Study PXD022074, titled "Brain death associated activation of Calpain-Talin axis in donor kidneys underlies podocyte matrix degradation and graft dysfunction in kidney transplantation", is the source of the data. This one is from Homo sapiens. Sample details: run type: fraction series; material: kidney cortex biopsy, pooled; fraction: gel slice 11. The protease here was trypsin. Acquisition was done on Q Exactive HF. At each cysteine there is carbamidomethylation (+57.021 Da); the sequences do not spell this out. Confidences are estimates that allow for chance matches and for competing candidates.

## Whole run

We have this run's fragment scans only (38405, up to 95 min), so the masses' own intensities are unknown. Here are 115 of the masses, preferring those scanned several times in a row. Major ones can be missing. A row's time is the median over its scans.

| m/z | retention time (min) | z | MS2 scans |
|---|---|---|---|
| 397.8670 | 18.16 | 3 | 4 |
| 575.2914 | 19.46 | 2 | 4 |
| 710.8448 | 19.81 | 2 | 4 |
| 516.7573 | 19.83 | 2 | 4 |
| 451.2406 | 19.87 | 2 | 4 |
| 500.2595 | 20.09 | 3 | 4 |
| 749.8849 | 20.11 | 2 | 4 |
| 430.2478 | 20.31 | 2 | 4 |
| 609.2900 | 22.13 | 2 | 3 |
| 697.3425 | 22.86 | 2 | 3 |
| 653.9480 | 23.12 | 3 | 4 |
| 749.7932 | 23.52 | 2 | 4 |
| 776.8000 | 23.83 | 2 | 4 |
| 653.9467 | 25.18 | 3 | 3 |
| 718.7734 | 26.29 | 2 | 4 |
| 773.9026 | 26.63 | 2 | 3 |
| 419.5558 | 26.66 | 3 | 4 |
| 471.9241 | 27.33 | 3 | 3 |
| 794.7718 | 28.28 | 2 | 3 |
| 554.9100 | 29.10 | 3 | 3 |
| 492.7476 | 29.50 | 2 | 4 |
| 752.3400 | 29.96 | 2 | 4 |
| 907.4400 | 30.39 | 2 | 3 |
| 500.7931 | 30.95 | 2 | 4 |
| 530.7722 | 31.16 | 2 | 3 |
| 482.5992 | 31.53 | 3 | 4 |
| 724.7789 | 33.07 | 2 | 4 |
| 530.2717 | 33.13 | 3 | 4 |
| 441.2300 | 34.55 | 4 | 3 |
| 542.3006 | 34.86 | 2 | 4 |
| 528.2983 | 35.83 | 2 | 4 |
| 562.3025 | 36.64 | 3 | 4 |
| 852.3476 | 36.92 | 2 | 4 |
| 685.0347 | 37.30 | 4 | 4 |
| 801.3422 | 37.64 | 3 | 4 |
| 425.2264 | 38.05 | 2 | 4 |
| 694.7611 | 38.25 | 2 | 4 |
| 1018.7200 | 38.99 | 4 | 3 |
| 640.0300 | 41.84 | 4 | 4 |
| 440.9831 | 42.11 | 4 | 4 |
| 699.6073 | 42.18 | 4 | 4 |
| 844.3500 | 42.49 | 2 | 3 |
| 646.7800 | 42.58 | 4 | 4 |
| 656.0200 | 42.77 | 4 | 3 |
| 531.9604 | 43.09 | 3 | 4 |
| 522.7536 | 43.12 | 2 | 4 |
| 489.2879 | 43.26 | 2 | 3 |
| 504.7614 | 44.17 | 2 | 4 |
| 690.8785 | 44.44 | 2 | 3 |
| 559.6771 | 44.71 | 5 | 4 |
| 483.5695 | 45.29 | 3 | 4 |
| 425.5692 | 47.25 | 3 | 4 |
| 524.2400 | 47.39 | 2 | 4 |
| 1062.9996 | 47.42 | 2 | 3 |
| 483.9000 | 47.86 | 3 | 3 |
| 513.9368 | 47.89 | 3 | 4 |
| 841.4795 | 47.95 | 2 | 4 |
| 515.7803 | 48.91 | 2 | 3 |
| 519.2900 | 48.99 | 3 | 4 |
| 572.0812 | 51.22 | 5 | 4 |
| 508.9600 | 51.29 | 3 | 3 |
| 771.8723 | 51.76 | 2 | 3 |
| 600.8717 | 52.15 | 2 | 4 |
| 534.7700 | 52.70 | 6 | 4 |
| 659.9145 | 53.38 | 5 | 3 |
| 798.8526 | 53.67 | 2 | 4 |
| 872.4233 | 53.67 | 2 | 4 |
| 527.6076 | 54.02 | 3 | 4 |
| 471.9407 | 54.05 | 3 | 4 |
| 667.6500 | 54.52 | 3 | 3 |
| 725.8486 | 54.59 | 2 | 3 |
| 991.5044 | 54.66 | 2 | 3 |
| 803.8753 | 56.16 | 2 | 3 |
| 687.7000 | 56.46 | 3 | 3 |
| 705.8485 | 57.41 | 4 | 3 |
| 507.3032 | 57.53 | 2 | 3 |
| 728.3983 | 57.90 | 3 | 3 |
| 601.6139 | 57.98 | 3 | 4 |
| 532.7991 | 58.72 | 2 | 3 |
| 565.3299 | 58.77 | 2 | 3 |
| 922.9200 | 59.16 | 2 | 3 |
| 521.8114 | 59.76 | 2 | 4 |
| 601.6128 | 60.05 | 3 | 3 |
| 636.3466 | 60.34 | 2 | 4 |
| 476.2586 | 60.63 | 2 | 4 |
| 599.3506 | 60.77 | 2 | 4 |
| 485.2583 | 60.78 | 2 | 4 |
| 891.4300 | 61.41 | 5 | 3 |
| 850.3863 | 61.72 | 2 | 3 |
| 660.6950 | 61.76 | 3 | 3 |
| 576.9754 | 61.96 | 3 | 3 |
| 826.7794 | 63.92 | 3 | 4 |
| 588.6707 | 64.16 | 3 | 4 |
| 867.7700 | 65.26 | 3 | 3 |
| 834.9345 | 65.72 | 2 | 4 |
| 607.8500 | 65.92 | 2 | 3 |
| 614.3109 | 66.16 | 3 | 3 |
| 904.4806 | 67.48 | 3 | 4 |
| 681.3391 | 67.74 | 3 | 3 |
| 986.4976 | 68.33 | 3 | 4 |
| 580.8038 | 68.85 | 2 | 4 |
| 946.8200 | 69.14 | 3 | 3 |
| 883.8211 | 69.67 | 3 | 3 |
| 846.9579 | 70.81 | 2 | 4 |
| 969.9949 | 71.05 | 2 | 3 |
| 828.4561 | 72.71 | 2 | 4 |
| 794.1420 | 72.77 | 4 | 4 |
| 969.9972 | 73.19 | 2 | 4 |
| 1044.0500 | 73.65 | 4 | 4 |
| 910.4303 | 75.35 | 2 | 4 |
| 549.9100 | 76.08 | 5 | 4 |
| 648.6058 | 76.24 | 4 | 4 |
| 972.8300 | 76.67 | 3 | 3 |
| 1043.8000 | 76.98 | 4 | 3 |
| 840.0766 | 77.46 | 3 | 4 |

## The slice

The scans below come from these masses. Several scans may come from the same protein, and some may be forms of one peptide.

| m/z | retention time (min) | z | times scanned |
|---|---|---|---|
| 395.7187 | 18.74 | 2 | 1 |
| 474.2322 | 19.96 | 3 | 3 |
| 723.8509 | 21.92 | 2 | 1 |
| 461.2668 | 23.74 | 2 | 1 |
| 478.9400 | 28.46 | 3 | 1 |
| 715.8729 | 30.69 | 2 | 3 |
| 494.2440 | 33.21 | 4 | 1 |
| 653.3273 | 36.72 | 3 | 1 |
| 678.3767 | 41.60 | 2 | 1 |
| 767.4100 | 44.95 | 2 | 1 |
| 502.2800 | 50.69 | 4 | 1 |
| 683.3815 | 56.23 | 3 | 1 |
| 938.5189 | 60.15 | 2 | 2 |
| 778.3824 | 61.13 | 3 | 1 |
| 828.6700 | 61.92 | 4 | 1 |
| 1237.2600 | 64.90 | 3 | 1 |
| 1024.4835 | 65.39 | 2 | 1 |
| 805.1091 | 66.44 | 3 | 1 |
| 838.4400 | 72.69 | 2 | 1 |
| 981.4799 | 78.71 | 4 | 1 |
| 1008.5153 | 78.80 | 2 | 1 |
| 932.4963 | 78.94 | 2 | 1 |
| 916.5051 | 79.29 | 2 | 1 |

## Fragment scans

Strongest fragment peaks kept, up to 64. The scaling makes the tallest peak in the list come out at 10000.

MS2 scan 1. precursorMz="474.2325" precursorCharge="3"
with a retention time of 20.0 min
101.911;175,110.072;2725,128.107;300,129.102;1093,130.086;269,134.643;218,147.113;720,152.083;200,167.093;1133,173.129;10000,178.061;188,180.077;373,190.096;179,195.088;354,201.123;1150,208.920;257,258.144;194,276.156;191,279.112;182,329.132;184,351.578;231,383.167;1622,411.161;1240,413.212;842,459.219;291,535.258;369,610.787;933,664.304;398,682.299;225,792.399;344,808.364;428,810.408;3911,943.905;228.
Ions assigned: {"147.113": "y1 +K", "276.156": "y2 +E", "413.212": "y3 +H", "810.408": "y7", "610.787": "y11 2+", "201.123": "b2 +SL", "129.102": "y1-H2O", "130.086": "y1-NH3", "258.144": "y2-H2O", "792.399": "y7-H2O", "173.129": "a2", "167.093": "GH-CO internal", "195.088": "GH internal", "411.161": "SEGH internal", "535.258": "PTAQH internal", "664.304": "PTAQHE internal", "110.072": "Imm-H"}
Rank 1: SLSEGHPTAQHEK
Confidence in the match: fairly high
From: Very long-chain specific acyl-CoA dehydrogenase, mitochondrial (ACADVL, P49748)

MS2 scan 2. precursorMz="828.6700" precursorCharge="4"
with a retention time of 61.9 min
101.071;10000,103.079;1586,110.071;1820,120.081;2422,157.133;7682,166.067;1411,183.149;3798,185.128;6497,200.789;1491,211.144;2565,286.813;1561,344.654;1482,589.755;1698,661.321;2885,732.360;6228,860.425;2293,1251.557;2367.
Ions assigned: {"661.321": "y7", "732.360": "y8 +A", "860.425": "y9 +Q", "1251.557": "y12 +DEF", "185.128": "b2 +AL", "157.133": "a2", "183.149": "PI-CO internal", "211.144": "PI internal", "101.071": "Imm-Q", "110.071": "Imm-H", "120.081": "Imm-F"}
Rank 1: ALQPIVSEEEWAHTKQLVDEFQASGGVGER isolated at M+1
Confidence in the match: low
From: Carnitine O-acetyltransferase (CRAT, P43155), if the peptide is right

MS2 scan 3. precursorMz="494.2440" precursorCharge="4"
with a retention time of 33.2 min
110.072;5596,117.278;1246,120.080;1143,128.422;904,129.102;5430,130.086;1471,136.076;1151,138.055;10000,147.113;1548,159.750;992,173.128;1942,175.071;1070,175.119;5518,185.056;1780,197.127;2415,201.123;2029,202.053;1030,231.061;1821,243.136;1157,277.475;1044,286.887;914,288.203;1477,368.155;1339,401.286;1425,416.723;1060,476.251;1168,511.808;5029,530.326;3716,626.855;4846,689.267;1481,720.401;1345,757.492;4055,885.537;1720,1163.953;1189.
Ions assigned: {"175.119": "y1 +R", "288.203": "y2 +L", "401.286": "y3 +L", "530.326": "y4 +E", "757.492": "y6 +KV", "511.808": "y8 2+ +HQ", "626.855": "y10 2+ +TE", "173.128": "VT-CO internal", "175.071": "SS internal", "201.123": "VT internal", "231.061": "DD internal", "243.136": "EL internal", "368.155": "TEH internal", "110.072": "Imm-H"}
Rank 1: AM[+15.9949]DDSSVTEHQKVELLR
Confidence in the match: high
From: Carnitine O-acetyltransferase (CRAT, P43155)

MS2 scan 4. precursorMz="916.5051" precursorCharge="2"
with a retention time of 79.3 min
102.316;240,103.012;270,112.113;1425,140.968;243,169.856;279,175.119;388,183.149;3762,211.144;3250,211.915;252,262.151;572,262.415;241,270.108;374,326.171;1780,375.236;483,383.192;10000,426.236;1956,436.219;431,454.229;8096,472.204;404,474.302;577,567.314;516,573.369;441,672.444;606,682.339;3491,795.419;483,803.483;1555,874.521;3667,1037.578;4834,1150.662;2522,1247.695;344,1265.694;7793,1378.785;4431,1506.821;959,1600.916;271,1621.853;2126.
Ions assigned: {"175.119": "y1 +R", "262.151": "y2 +S", "375.236": "y3 +L", "474.302": "y4 +V", "573.369": "y5 +V", "672.444": "y6 +V", "803.483": "y7 +M", "874.521": "y8 +A", "1037.578": "y9 +Y", "1150.662": "y10 +L", "1265.694": "y11 +D", "1378.785": "y12 +I", "1506.821": "y14 +GA", "1621.853": "y15 +D", "211.144": "b2 +[+26.0157]-LA", "326.171": "b3 +D", "383.192": "b4 +G", "454.229": "b5 +A", "567.314": "b6 +I", "682.339": "b7 +D", "795.419": "b8 +L", "1247.695": "y11-H2O", "436.219": "b5-H2O", "112.113": "a1", "183.149": "a2", "426.236": "a5"}
Rank 1: [+26.0157]-LADGAIDLYAMVVVLSR
Confidence in the match: fairly high
From: Very long-chain specific acyl-CoA dehydrogenase, mitochondrial (ACADVL, P49748)

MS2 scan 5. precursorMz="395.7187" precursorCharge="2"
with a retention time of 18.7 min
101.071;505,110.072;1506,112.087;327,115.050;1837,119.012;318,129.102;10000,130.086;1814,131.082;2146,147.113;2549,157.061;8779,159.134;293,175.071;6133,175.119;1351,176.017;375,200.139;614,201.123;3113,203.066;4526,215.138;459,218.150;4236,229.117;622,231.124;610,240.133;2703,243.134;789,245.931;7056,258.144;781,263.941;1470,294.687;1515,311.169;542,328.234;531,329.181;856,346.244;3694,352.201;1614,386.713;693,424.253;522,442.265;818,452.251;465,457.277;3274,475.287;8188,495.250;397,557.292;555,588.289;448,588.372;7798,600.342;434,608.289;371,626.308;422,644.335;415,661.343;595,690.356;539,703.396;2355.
Ions assigned: {"147.113": "y1 +K", "218.150": "y2 +A", "346.244": "y3 +K", "475.287": "y4 +E", "588.372": "y5 +I", "294.687": "y5 2+", "703.396": "y6 +D", "352.201": "y6 2+", "203.066": "b2 +SD", "129.102": "y1-H2O", "130.086": "y1-NH3", "200.139": "y2-H2O", "201.123": "y2-NH3", "328.234": "y3-H2O", "457.277": "y4-H2O", "626.308": "b6-H2O", "175.071": "a2", "386.713": "parent-H2O 2+", "215.138": "IE-CO internal", "229.117": "DI internal", "240.133": "EK-H2O internal", "243.134": "IE internal", "258.144": "EK internal", "311.169": "EKA-H2O internal", "329.181": "EKA internal", "442.265": "IEKA internal"}
Rank 1: SDIEKAK
Confidence in the match: high
From: Carnitine O-acetyltransferase (CRAT, P43155) (or a close relative)

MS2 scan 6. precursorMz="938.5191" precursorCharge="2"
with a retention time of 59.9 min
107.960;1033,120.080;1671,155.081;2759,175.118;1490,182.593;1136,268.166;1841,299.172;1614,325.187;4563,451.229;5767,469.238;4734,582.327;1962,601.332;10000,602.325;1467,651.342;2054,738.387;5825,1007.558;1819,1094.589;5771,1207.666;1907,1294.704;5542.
Ions assigned: {"175.118": "y1 +R", "601.332": "y5", "738.387": "y6 +H", "1007.558": "y9 +GLV", "1094.589": "y10 +S", "1207.666": "y11 +L", "1294.704": "y12 +S", "155.081": "b2 +[+26.0157]-AG", "268.166": "b3 +L", "325.187": "b4 +G", "469.238": "b6 +SG", "582.327": "b7 +L", "451.229": "b6-H2O", "651.342": "b8-H2O"}
Rank 1: [+26.0157]-AGLGSGLSLSGLVHPELSR
Confidence in the match: fairly high
From: Very long-chain specific acyl-CoA dehydrogenase, mitochondrial (ACADVL, P49748)

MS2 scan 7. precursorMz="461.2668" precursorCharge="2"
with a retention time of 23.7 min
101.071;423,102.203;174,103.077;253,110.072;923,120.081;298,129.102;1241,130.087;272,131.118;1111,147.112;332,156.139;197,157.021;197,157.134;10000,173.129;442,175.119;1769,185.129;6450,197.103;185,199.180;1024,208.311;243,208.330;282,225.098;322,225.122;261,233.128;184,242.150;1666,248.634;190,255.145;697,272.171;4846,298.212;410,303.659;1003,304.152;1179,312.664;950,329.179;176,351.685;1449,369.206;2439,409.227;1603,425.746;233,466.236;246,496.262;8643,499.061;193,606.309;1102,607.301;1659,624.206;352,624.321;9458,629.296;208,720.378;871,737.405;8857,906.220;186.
Ions assigned: {"175.119": "y1 +R", "272.171": "y2 +P", "409.227": "y3 +H", "496.262": "y4 +S", "248.634": "y4 2+", "624.321": "y5 +Q", "312.664": "y5 2+", "737.405": "y6 +L", "369.206": "y6 2+", "425.746": "y7 2+ +L", "185.129": "b2 +AL", "298.212": "b3 +L", "255.145": "y2-NH3", "606.309": "y5-H2O", "303.659": "y5-H2O 2+", "304.152": "y5-NH3 2+", "720.378": "y6-NH3", "157.134": "a2", "197.103": "SH-CO internal", "225.098": "SH internal", "242.150": "LQ internal", "329.179": "LQS internal", "101.071": "Imm-Q", "110.072": "Imm-H"}
Rank 1: ALLQSHPR
Confidence in the match: high
From: Carnitine O-acetyltransferase (CRAT, P43155)

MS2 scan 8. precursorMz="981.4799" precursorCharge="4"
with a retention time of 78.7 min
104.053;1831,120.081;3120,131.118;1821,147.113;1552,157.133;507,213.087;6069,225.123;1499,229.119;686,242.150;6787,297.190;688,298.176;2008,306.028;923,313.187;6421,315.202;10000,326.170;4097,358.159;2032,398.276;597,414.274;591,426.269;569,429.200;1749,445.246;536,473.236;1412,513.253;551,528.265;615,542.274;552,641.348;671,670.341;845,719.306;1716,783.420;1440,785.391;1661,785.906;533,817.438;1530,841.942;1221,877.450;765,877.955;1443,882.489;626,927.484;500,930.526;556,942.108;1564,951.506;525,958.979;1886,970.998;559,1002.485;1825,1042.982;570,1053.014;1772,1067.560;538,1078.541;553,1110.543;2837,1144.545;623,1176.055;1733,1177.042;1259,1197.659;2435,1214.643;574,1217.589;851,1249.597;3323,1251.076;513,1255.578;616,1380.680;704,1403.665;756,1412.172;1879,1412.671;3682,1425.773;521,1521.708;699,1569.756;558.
Ions assigned: {"147.113": "y1 +K", "315.202": "y3 +PA", "414.274": "y4 +V", "817.438": "y8", "930.526": "y9 +L", "1214.643": "y11 +FH", "1569.756": "y14 +AM[+15.9949]H", "785.391": "y14 2+", "841.942": "y15 2+ +I", "877.450": "y16 2+ +A", "958.979": "y17 2+ +Y", "1002.485": "y18 2+ +S", "1053.014": "y19 2+ +T", "1110.543": "y20 2+ +D", "1176.055": "y21 2+ +M", "1249.597": "y22 2+ +F", "1412.172": "y25 2+ +PDI", "242.150": "b2 +LQ", "313.187": "b3 +A", "426.269": "b4 +I", "670.341": "b6 +ED", "783.420": "b7 +L", "882.489": "b8 +V", "297.190": "y3-H2O", "298.176": "y3-NH3", "1078.541": "y20-CH4SO 2+", "1217.589": "y22-CH4SO 2+", "1403.665": "y25-NH3 2+", "225.123": "b2-NH3", "951.506": "b9-H2O", "398.276": "a4", "213.087": "PD internal", "229.119": "DL internal", "326.170": "PDI internal", "358.159": "IED internal", "473.236": "PDIF internal", "719.306": "PDIFMD internal", "104.053": "Imm-M", "120.081": "Imm-F", "877.955": "y16 2+ isotope", "1412.671": "y25 2+ isotope"}
Rank 1: LQAIEDLVSMPDIFMDTSYAIAM[+15.9949]HFHLSTSQVPAK
Confidence in the match: high
From: Carnitine O-acetyltransferase (CRAT, P43155)

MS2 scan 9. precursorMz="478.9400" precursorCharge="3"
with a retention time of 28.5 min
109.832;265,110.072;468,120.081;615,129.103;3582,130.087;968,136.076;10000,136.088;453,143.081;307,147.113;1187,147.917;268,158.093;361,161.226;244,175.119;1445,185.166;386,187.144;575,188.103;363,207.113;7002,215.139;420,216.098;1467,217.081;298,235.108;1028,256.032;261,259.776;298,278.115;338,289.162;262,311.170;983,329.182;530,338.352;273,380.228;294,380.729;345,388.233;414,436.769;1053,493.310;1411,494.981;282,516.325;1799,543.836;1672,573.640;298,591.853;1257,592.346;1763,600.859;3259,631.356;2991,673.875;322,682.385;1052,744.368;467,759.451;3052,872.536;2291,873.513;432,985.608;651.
Ions assigned: {"175.119": "y1 +R", "289.162": "y2 +N", "388.233": "y3 +V", "516.325": "y4 +K", "631.356": "y5 +D", "759.451": "y6 +K", "380.228": "y6 2+", "872.536": "y7 +I", "436.769": "y7 2+", "985.608": "y8 +L", "493.310": "y8 2+", "543.836": "y9 2+ +T", "600.859": "y10 2+ +N", "682.385": "y11 2+ +Y", "235.108": "b2 +AY", "158.093": "y1-NH3", "591.853": "y10-H2O 2+", "592.346": "y10-NH3 2+", "673.875": "y11-NH3 2+", "207.113": "a2", "187.144": "TL-CO internal", "188.103": "NT-CO internal", "215.139": "TL internal", "216.098": "NT internal", "278.115": "YN internal", "311.170": "NTL-H2O internal", "329.182": "NTL internal", "136.076": "Imm-Y"}
Rank 1: AYNTLIKDKVNR
Confidence in the match: high
From: Carnitine O-acetyltransferase (CRAT, P43155)

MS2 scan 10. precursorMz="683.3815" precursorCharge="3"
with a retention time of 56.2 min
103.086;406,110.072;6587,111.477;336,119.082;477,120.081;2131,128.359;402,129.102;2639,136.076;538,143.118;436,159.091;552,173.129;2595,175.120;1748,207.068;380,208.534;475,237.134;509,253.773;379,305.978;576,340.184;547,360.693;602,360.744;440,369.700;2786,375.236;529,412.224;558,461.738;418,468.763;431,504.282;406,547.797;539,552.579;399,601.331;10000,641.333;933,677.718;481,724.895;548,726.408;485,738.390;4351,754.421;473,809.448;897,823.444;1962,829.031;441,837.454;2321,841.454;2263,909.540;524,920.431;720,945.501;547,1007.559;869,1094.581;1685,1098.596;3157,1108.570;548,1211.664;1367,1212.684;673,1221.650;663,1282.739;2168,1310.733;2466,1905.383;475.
Compared with scan 6, the neutral mass is about 172.10 Da heavier. The peaks in common include that scan's y1, y5, y6, y9 and y10. Shifted by that mass: scan 6's b6 to 641.333 (b7 here), b7 to 754.421 (b8 here).
Ions assigned: {"175.120": "y1 +R", "375.236": "y3 +LS", "504.282": "y4 +E", "601.331": "y5 +P", "738.390": "y6 +H", "369.700": "y6 2+", "837.454": "y7 +V", "1007.559": "y9 +GL", "1094.581": "y10 +S", "547.797": "y10 2+", "641.333": "b7", "754.421": "b8 +L", "841.454": "b9 +S", "1098.596": "b12 +LSG", "1211.664": "b13 +L", "1310.733": "b14 +V", "360.693": "y6-H2O 2+", "823.444": "b9-H2O", "412.224": "b9-H2O 2+", "468.763": "b10-H2O 2+", "237.134": "VH internal", "340.184": "PEL internal", "110.072": "Imm-H"}
Rank 1: [+42.0106]-RAGLGSGLSLSGLVHPELSR
Confidence in the match: low
From: Very long-chain specific acyl-CoA dehydrogenase, mitochondrial (ACADVL, P49748), if the peptide is right

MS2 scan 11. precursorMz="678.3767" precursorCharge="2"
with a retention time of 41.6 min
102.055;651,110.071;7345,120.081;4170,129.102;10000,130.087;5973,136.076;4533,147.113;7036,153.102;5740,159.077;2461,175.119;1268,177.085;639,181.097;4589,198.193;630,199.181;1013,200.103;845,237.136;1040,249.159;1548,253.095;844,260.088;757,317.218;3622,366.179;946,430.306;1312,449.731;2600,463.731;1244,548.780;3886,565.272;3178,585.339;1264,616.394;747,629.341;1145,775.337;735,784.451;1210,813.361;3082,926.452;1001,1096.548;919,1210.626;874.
Ions assigned: {"147.113": "y1 +K", "317.218": "y3 +GL", "430.306": "y4 +L", "585.339": "y10 2+", "813.361": "b7", "926.452": "b8 +L", "463.731": "b8 2+", "1096.548": "b10 +LG", "548.780": "b10 2+", "129.102": "y1-H2O", "130.087": "y1-NH3", "159.077": "a2", "102.055": "Imm-E", "110.071": "Imm-H", "120.081": "Imm-F"}
Rank 1: GEAFDRHLLGLK
Confidence in the match: high
From: Carnitine O-acetyltransferase (CRAT, P43155)

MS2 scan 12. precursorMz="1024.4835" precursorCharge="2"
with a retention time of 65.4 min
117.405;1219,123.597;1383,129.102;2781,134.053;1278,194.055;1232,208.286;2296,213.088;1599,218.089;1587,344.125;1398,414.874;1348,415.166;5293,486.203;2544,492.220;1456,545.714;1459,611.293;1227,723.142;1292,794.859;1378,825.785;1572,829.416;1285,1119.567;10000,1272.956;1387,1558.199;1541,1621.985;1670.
Ions assigned: {"1119.567": "y8", "213.088": "b2 +[+26.0157]-EG", "344.125": "b3 +M", "415.166": "b4 +A", "486.203": "b5 +A"}
Rank 1: [+26.0157]-EGMAALQSDPWQQELYR
Confidence in the match: low
From: Very long-chain specific acyl-CoA dehydrogenase, mitochondrial (ACADVL, P49748), if the peptide is right

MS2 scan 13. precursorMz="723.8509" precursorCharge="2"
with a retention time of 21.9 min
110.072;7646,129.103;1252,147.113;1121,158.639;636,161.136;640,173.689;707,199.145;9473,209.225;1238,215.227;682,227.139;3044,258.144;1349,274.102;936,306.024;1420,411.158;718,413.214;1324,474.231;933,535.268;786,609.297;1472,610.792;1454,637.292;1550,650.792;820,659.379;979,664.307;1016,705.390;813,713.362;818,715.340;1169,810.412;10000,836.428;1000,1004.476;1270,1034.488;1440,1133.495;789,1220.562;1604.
Against scan 1, this peptide measures about 26.01 Da heavier. The peaks in common include that scan's y1, y3, y7 and y11 2+. Shifted by that mass: that scan's b2 to 227.139.
Ions assigned: {"147.113": "y1 +K", "413.214": "y3 +HE", "713.362": "y6 +TAQ", "810.412": "y7 +P", "474.231": "y8 2+ +H", "1004.476": "y9 +G", "1220.562": "y11 +SE", "610.792": "y11 2+", "227.139": "b2 +[+26.0157]-SL", "637.292": "b6", "1034.488": "b10", "650.792": "b12 2+ +HE", "129.103": "y1-H2O", "258.144": "y2-H2O", "199.145": "a2", "609.297": "a6", "715.340": "parent-NH3 2+", "274.102": "SEG internal", "411.158": "SEGH internal", "664.307": "PTAQHE internal", "110.072": "Imm-H"}
Rank 1: [+26.0157]-SLSEGHPTAQHEK
Confidence in the match: medium
From: Very long-chain specific acyl-CoA dehydrogenase, mitochondrial (ACADVL, P49748), if the peptide is right

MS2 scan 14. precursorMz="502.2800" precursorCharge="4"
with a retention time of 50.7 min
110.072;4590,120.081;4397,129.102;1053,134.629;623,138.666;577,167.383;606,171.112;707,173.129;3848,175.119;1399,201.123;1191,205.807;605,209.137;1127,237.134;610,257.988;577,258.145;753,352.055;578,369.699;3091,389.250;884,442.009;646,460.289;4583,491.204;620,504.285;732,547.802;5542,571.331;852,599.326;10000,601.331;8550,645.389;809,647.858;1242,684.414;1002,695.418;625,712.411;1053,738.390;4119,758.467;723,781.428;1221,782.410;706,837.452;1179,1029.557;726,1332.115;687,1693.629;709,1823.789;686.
Against scan 6, the neutral mass is about 130.07 Da heavier. Shared peaks include scan 6's y1, y5 and y6.
Ions assigned: {"175.119": "y1 +R", "601.331": "y5", "738.390": "y6 +H", "369.699": "y6 2+", "837.452": "y7 +V", "547.802": "y10 2+ +SGL", "647.858": "y12 2+ +SL", "599.326": "b7", "712.411": "b8 +L", "781.428": "b9-H2O", "782.410": "b9-NH3", "571.331": "a7", "684.414": "a8", "171.112": "GL internal", "173.129": "LS-CO internal", "201.123": "LS internal", "237.134": "VH internal", "258.145": "LGS internal", "110.072": "Imm-H"}
Rank 1: RAGLGSGLSLSGLVHPELSR
Confidence in the match: fairly high
From: Very long-chain specific acyl-CoA dehydrogenase, mitochondrial (ACADVL, P49748)

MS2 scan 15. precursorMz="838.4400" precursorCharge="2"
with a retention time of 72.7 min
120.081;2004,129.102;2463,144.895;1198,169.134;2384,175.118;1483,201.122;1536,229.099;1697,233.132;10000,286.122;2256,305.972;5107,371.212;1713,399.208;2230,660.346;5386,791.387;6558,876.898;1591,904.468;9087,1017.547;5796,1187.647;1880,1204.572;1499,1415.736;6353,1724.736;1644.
Ions assigned: {"175.118": "y1 +R", "660.346": "y6", "791.387": "y7 +M", "904.468": "y8 +I", "1017.547": "y9 +I", "1187.647": "y11 +GL", "1415.736": "y13 +PM", "233.132": "a2", "201.122": "IS internal", "229.099": "PM internal", "286.122": "PMG internal"}
Rank 1: M[+15.9949]LPMGLIIMPGMISR
Confidence in the match: medium
Alternatives: MLPM[+15.9949]GLIIMPGMISR (very low)
Localization is not certain.
From: Sodium/mannose cotransporter SLC5A10 (SLC5A10, A0PJK1)

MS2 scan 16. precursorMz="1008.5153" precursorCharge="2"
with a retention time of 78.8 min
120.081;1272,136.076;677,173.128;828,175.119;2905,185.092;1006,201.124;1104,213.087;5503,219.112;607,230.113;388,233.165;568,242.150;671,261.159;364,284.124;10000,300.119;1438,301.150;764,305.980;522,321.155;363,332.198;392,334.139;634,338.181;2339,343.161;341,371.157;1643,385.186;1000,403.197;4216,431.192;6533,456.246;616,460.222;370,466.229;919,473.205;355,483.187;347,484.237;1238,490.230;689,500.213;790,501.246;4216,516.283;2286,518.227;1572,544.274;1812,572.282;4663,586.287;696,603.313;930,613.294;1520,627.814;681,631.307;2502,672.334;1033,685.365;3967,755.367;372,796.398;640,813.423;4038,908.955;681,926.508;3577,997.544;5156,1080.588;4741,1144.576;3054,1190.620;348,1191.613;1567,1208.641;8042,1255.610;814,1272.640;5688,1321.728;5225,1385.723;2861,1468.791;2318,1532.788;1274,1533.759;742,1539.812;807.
Ions assigned: {"175.119": "y1 +R", "338.181": "y2 +Y", "501.246": "y3 +Y", "572.282": "y4 +A", "685.365": "y5 +L", "813.423": "y6 +Q", "926.508": "y7 +L", "997.544": "y8 +A", "1144.576": "y9 +M[+15.9949]", "1272.640": "y10 +Q", "1385.723": "y11 +I", "1532.788": "y12 +F", "201.124": "b2 +LS", "484.237": "b5 +PDA", "631.307": "b6 +F", "321.155": "y2-NH3", "796.398": "y6-NH3", "1080.588": "y9-CH4SO", "1208.641": "y10-CH4SO", "1255.610": "y10-NH3", "1321.728": "y11-CH4SO", "1468.791": "y12-CH4SO", "466.229": "b5-H2O", "613.294": "b6-H2O", "173.128": "a2", "456.246": "a5", "603.313": "a6", "185.092": "SP internal", "213.087": "PD internal", "219.112": "AF internal", "233.165": "FI-CO internal", "242.150": "IQ internal", "261.159": "FI internal", "284.124": "PDA internal", "300.119": "SPD internal", "332.198": "AFI internal", "334.139": "DAF internal", "371.157": "SPDA internal", "431.192": "PDAF internal", "460.222": "IQM[+15.9949]A internal", "544.274": "PDAFI internal", "672.334": "PDAFIQ internal", "120.081": "Imm-F", "136.076": "Imm-Y"}
Rank 1: LSPDAFIQM[+15.9949]ALQLAYYR
Confidence in the match: high
From: Carnitine O-acetyltransferase (CRAT, P43155)

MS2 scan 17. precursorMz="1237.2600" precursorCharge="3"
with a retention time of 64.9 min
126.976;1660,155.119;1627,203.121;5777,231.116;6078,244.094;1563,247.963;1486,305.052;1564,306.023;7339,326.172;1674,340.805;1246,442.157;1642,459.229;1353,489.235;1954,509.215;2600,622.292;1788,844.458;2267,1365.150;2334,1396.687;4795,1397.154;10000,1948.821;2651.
Ions assigned: {"509.215": "y4", "622.292": "y5 +L", "231.116": "b2 +VM", "459.229": "b4 +ID", "203.121": "a2", "326.172": "PVE internal", "489.235": "PVEY internal"}
Rank 1: VMIDNETLPVEYLGGKPLCM[+15.9949]NQYYQILSSCR isolated at M+2
Confidence in the match: very low
Alternatives: VMIDNETLPVEYLGGKPLCM[+15.9949]N[+0.9840]QYYQILSSCR isolated at M+1 (very low)
Either deamidation, or the instrument picked a heavier isotope.
From: Carnitine O-acetyltransferase (CRAT, P43155), if the peptide is right

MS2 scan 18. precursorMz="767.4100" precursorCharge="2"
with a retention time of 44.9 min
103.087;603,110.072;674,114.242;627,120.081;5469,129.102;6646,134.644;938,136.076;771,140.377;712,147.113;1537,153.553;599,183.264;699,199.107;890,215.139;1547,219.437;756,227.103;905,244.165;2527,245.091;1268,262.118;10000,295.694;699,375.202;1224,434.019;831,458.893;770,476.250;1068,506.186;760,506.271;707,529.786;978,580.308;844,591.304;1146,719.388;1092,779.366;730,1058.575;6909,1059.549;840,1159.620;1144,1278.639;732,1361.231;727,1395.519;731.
Ions assigned: {"147.113": "y1 +K", "591.304": "y5", "719.388": "y6 +K", "1058.575": "y9 +PEI", "529.786": "y9 2+", "1159.620": "y10 +T", "580.308": "y10 2+", "262.118": "b2 +FN", "375.202": "b3 +I", "476.250": "b4 +T", "129.102": "y1-H2O", "245.091": "b2-NH3", "199.107": "TP internal", "215.139": "IT internal", "227.103": "PE internal", "120.081": "Imm-F"}
Rank 1: FNITPEIKSDIEK
Confidence in the match: high
From: Carnitine O-acetyltransferase (CRAT, P43155)

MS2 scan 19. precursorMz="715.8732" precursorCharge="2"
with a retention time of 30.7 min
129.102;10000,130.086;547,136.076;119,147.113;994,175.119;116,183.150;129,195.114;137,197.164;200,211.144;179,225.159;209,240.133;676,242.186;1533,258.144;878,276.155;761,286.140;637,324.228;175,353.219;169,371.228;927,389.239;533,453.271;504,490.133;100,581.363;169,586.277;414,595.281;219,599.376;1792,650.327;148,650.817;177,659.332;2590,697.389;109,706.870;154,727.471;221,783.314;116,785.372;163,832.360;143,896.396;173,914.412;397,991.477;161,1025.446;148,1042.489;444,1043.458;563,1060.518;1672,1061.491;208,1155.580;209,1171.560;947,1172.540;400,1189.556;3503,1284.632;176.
Ions assigned: {"147.113": "y1 +K", "276.155": "y2 +E", "389.239": "y3 +L", "240.133": "b2 +[+26.0157]-NV", "785.372": "b6", "914.412": "b7 +E", "1042.489": "b8 +K", "1155.580": "b9 +L", "1284.632": "b10 +E", "129.102": "y1-H2O", "130.086": "y1-NH3", "258.144": "y2-H2O", "371.228": "y3-H2O", "896.396": "b7-H2O", "706.870": "parent-H2O 2+"}
Rank 1: [+26.0157]-NVQEKCEKLEK
Confidence in the match: fairly high
From: Ankyrin repeat domain-containing protein 18A (ANKRD18A, Q8IVF6)

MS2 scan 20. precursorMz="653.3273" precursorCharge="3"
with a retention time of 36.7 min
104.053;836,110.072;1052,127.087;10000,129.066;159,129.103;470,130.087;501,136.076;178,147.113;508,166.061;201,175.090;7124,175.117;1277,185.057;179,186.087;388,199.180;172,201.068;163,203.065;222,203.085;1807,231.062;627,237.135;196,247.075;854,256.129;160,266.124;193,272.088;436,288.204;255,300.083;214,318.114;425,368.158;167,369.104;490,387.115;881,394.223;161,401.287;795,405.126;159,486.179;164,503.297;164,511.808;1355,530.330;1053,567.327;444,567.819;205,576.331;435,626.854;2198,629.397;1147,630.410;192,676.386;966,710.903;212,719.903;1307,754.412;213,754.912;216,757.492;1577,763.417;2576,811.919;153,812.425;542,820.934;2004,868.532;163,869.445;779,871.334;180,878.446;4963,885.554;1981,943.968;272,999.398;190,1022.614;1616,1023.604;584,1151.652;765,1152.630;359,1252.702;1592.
Against scan 3, this peptide measures about 15.99 Da lighter. Shared peaks include scan 3's y1, y2, y3, y4, y6, y8 2+ and y10 2+.
Ions assigned: {"175.117": "y1 +R", "288.204": "y2 +L", "401.287": "y3 +L", "530.330": "y4 +E", "629.397": "y5 +V", "757.492": "y6 +K", "885.554": "y7 +Q", "1022.614": "y8 +H", "511.808": "y8 2+", "1151.652": "y9 +E", "576.331": "y9 2+", "1252.702": "y10 +T", "626.854": "y10 2+", "676.386": "y11 2+ +V", "719.903": "y12 2+ +S", "763.417": "y13 2+ +S", "820.934": "y14 2+ +D", "878.446": "y15 2+ +D", "943.968": "y16 2+ +M", "203.085": "b2 +AM", "318.114": "b3 +D", "868.532": "y7-NH3", "503.297": "y8-NH3 2+", "567.327": "y9-H2O 2+", "567.819": "y9-NH3 2+", "710.903": "y12-H2O 2+", "754.412": "y13-H2O 2+", "754.912": "y13-NH3 2+", "812.425": "y14-NH3 2+", "869.445": "y15-H2O 2+", "175.090": "a2", "185.057": "DS-H2O internal", "203.065": "DS internal", "231.062": "DD internal", "247.075": "MD internal", "266.124": "HQ internal", "368.158": "TEH internal", "405.126": "DDSS internal", "104.053": "Imm-M", "110.072": "Imm-H"}
Rank 1: AMDDSSVTEHQKVELLR
Confidence in the match: high
From: Carnitine O-acetyltransferase (CRAT, P43155)

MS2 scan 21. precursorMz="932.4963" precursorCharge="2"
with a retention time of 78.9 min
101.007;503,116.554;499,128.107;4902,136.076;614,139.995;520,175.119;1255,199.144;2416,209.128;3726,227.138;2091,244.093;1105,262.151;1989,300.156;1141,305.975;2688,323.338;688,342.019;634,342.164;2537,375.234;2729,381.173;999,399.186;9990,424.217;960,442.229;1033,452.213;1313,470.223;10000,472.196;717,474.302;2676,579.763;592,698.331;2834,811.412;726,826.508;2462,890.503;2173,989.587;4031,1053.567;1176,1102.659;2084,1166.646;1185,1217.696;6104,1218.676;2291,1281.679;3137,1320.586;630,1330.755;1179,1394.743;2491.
Compared with scan 4, the neutral mass is about 31.98 Da heavier. Recurring here: that scan's y1, y2, y3 and y4.
Ions assigned: {"175.119": "y1 +R", "262.151": "y2 +S", "375.234": "y3 +L", "474.302": "y4 +V", "890.503": "y8", "1053.567": "y9 +Y", "1166.646": "y10 +L", "1281.679": "y11 +D", "1394.743": "y12 +I", "227.138": "b2 +[+42.0106]-LA", "342.164": "b3 +D", "399.186": "b4 +G", "470.223": "b5 +A", "698.331": "b7 +ID", "811.412": "b8 +L", "826.508": "y8-CH4SO", "1102.659": "y10-CH4SO", "209.128": "b2-H2O", "381.173": "b4-H2O", "452.213": "b5-H2O", "128.107": "a1", "199.144": "a2", "442.229": "a5", "244.093": "ADG internal", "300.156": "AID internal", "136.076": "Imm-Y"}
Rank 1: [+42.0106]-LADGAIDLYAM[+15.9949]VVVLSR
Confidence in the match: fairly high
From: Very long-chain specific acyl-CoA dehydrogenase, mitochondrial (ACADVL, P49748)

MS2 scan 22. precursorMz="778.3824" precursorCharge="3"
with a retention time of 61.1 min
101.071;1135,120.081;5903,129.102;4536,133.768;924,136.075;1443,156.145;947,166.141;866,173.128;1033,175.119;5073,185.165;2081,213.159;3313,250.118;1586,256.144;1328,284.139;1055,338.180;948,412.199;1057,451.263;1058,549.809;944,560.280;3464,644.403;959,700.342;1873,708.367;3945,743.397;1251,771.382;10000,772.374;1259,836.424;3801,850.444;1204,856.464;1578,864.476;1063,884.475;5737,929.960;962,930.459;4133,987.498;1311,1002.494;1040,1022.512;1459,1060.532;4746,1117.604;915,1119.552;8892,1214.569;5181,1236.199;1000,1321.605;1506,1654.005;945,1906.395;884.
Ions assigned: {"175.119": "y1 +R", "338.180": "y2 +Y", "451.263": "y3 +L", "708.367": "y5 +QE", "836.424": "y6 +Q", "1022.512": "y7 +W", "1119.552": "y8 +P", "560.280": "y8 2+", "1321.605": "y10 +SD", "700.342": "b6", "771.382": "b7 +A", "884.475": "b8 +L", "1214.569": "b11 +QSD", "856.464": "a8", "772.374": "parent-H2O 3+", "256.144": "PW-CO internal", "284.139": "PW internal", "412.199": "PWQ internal", "101.071": "Imm-Q", "136.075": "Imm-Y"}
Rank 1: [+42.0106]-IREGMAALQSDPWQQELYR
Confidence in the match: medium
From: Very long-chain specific acyl-CoA dehydrogenase, mitochondrial (ACADVL, P49748), if the peptide is right

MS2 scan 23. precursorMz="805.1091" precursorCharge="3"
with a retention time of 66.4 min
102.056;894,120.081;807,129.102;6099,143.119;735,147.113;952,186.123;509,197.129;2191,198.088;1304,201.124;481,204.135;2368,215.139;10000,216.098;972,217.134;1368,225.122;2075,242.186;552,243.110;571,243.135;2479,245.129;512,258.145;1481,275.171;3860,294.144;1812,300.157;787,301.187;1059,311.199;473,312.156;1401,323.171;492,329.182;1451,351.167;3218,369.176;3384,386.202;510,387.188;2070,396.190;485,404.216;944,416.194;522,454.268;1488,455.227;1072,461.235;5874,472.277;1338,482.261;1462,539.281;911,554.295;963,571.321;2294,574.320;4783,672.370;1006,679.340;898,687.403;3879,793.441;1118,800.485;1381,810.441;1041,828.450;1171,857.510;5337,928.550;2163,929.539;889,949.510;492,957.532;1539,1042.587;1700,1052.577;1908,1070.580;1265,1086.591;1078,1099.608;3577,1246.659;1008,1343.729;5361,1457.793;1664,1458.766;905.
Ions assigned: {"147.113": "y1 +K", "204.135": "y2 +G", "275.171": "y3 +A", "404.216": "y4 +E", "461.235": "y5 +G", "574.320": "y6 +L", "687.403": "y7 +L", "800.485": "y8 +L", "857.510": "y9 +G", "928.550": "y10 +A", "1042.587": "y11 +N", "1099.608": "y12 +G", "1246.659": "y13 +F", "1343.729": "y14 +P", "672.370": "y14 2+", "1457.793": "y15 +N", "793.441": "y16 2+ +K", "957.532": "y20 2+", "243.135": "b2 +EL", "387.188": "b4 +SG", "828.450": "b9", "1070.580": "b11 +KN", "129.102": "y1-H2O", "186.123": "y2-H2O", "258.145": "y3-NH3", "386.202": "y4-H2O", "225.122": "b2-H2O", "312.156": "b3-H2O", "369.176": "b4-H2O", "482.261": "b5-H2O", "539.281": "b6-H2O", "810.441": "b9-H2O", "1052.577": "b11-H2O", "102.056": "a1", "215.139": "a2", "198.088": "GSA-H2O internal", "201.124": "LS internal", "216.098": "GSA internal", "217.134": "PF-CO internal", "242.186": "LK internal", "243.110": "GNA internal", "245.129": "PF internal", "300.157": "LGE internal", "329.182": "LGSA internal", "416.194": "NPFG internal", "120.081": "Imm-F"}
Rank 1: ELSGLGSALKNPFGNAGLLLGEAGK
Confidence in the match: high
From: Very long-chain specific acyl-CoA dehydrogenase, mitochondrial (ACADVL, P49748)

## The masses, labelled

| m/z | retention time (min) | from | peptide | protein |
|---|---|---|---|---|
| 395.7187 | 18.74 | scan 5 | SDIEKAK | CRAT (or a close relative) |
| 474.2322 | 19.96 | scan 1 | SLSEGHPTAQHEK | ACADVL |
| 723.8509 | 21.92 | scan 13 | [+26.0157]-SLSEGHPTAQHEK (uncertain) | ACADVL, if the peptide is right |
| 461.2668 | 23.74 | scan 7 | ALLQSHPR | CRAT |
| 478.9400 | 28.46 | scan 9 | AYNTLIKDKVNR | CRAT |
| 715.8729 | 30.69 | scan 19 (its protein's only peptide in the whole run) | [+26.0157]-NVQEKCEKLEK | ANKRD18A (rests on one peptide) |
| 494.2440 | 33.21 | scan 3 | AM[+15.9949]DDSSVTEHQKVELLR | CRAT |
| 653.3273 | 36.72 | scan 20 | AMDDSSVTEHQKVELLR | CRAT |
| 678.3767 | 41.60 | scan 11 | GEAFDRHLLGLK | CRAT |
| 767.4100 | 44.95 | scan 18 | FNITPEIKSDIEK | CRAT |
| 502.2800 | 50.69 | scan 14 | RAGLGSGLSLSGLVHPELSR | ACADVL |
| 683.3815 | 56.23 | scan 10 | [+42.0106]-RAGLGSGLSLSGLVHPELSR (uncertain) | ACADVL, if the peptide is right |
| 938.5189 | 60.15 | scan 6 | [+26.0157]-AGLGSGLSLSGLVHPELSR | ACADVL |
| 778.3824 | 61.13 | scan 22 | [+42.0106]-IREGMAALQSDPWQQELYR (uncertain) | ACADVL, if the peptide is right |
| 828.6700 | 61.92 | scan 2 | ALQPIVSEEEWAHTKQLVDEFQASGGVGER isolated at M+1 (uncertain) | CRAT, if the peptide is right |
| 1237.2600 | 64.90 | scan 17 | VMIDNETLPVEYLGGKPLCM[+15.9949]NQYYQILSSCR isolated at M+2 (only a guess) | CRAT, if the peptide is right |
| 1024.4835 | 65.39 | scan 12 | [+26.0157]-EGMAALQSDPWQQELYR (only a guess) | ACADVL, if the peptide is right |
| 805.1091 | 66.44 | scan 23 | ELSGLGSALKNPFGNAGLLLGEAGK | ACADVL |
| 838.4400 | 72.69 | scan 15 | M[+15.9949]LPMGLIIMPGMISR (site uncertain) | SLC5A10 |
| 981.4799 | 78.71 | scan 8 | LQAIEDLVSMPDIFMDTSYAIAM[+15.9949]HFHLSTSQVPAK | CRAT |
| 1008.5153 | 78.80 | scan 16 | LSPDAFIQM[+15.9949]ALQLAYYR | CRAT |
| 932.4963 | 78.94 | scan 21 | [+42.0106]-LADGAIDLYAM[+15.9949]VVVLSR | ACADVL |
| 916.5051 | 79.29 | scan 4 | [+26.0157]-LADGAIDLYAMVVVLSR | ACADVL |

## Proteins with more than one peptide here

- Scans 1, 4, 6, 14, 21 and 23: 5 peptides of Very long-chain specific acyl-CoA dehydrogenase, mitochondrial (ACADVL, P49748). These scans cover residues 483-507, 512-531, 568-584 and 588-600 of its 655 residues. Scans 10, 12, 13 and 22 may belong here too.
- Scans 3, 5, 7, 8, 9, 11, 16, 18 and 20: 8 peptides of Carnitine O-acetyltransferase (CRAT, P43155). These scans cover residues 262-273, 383-397, 427-443, 481-497, 513-559 and 616-623 of its 626 residues. 1 of the peptides could also come from a close relative. Scans 2 and 17 may belong here too.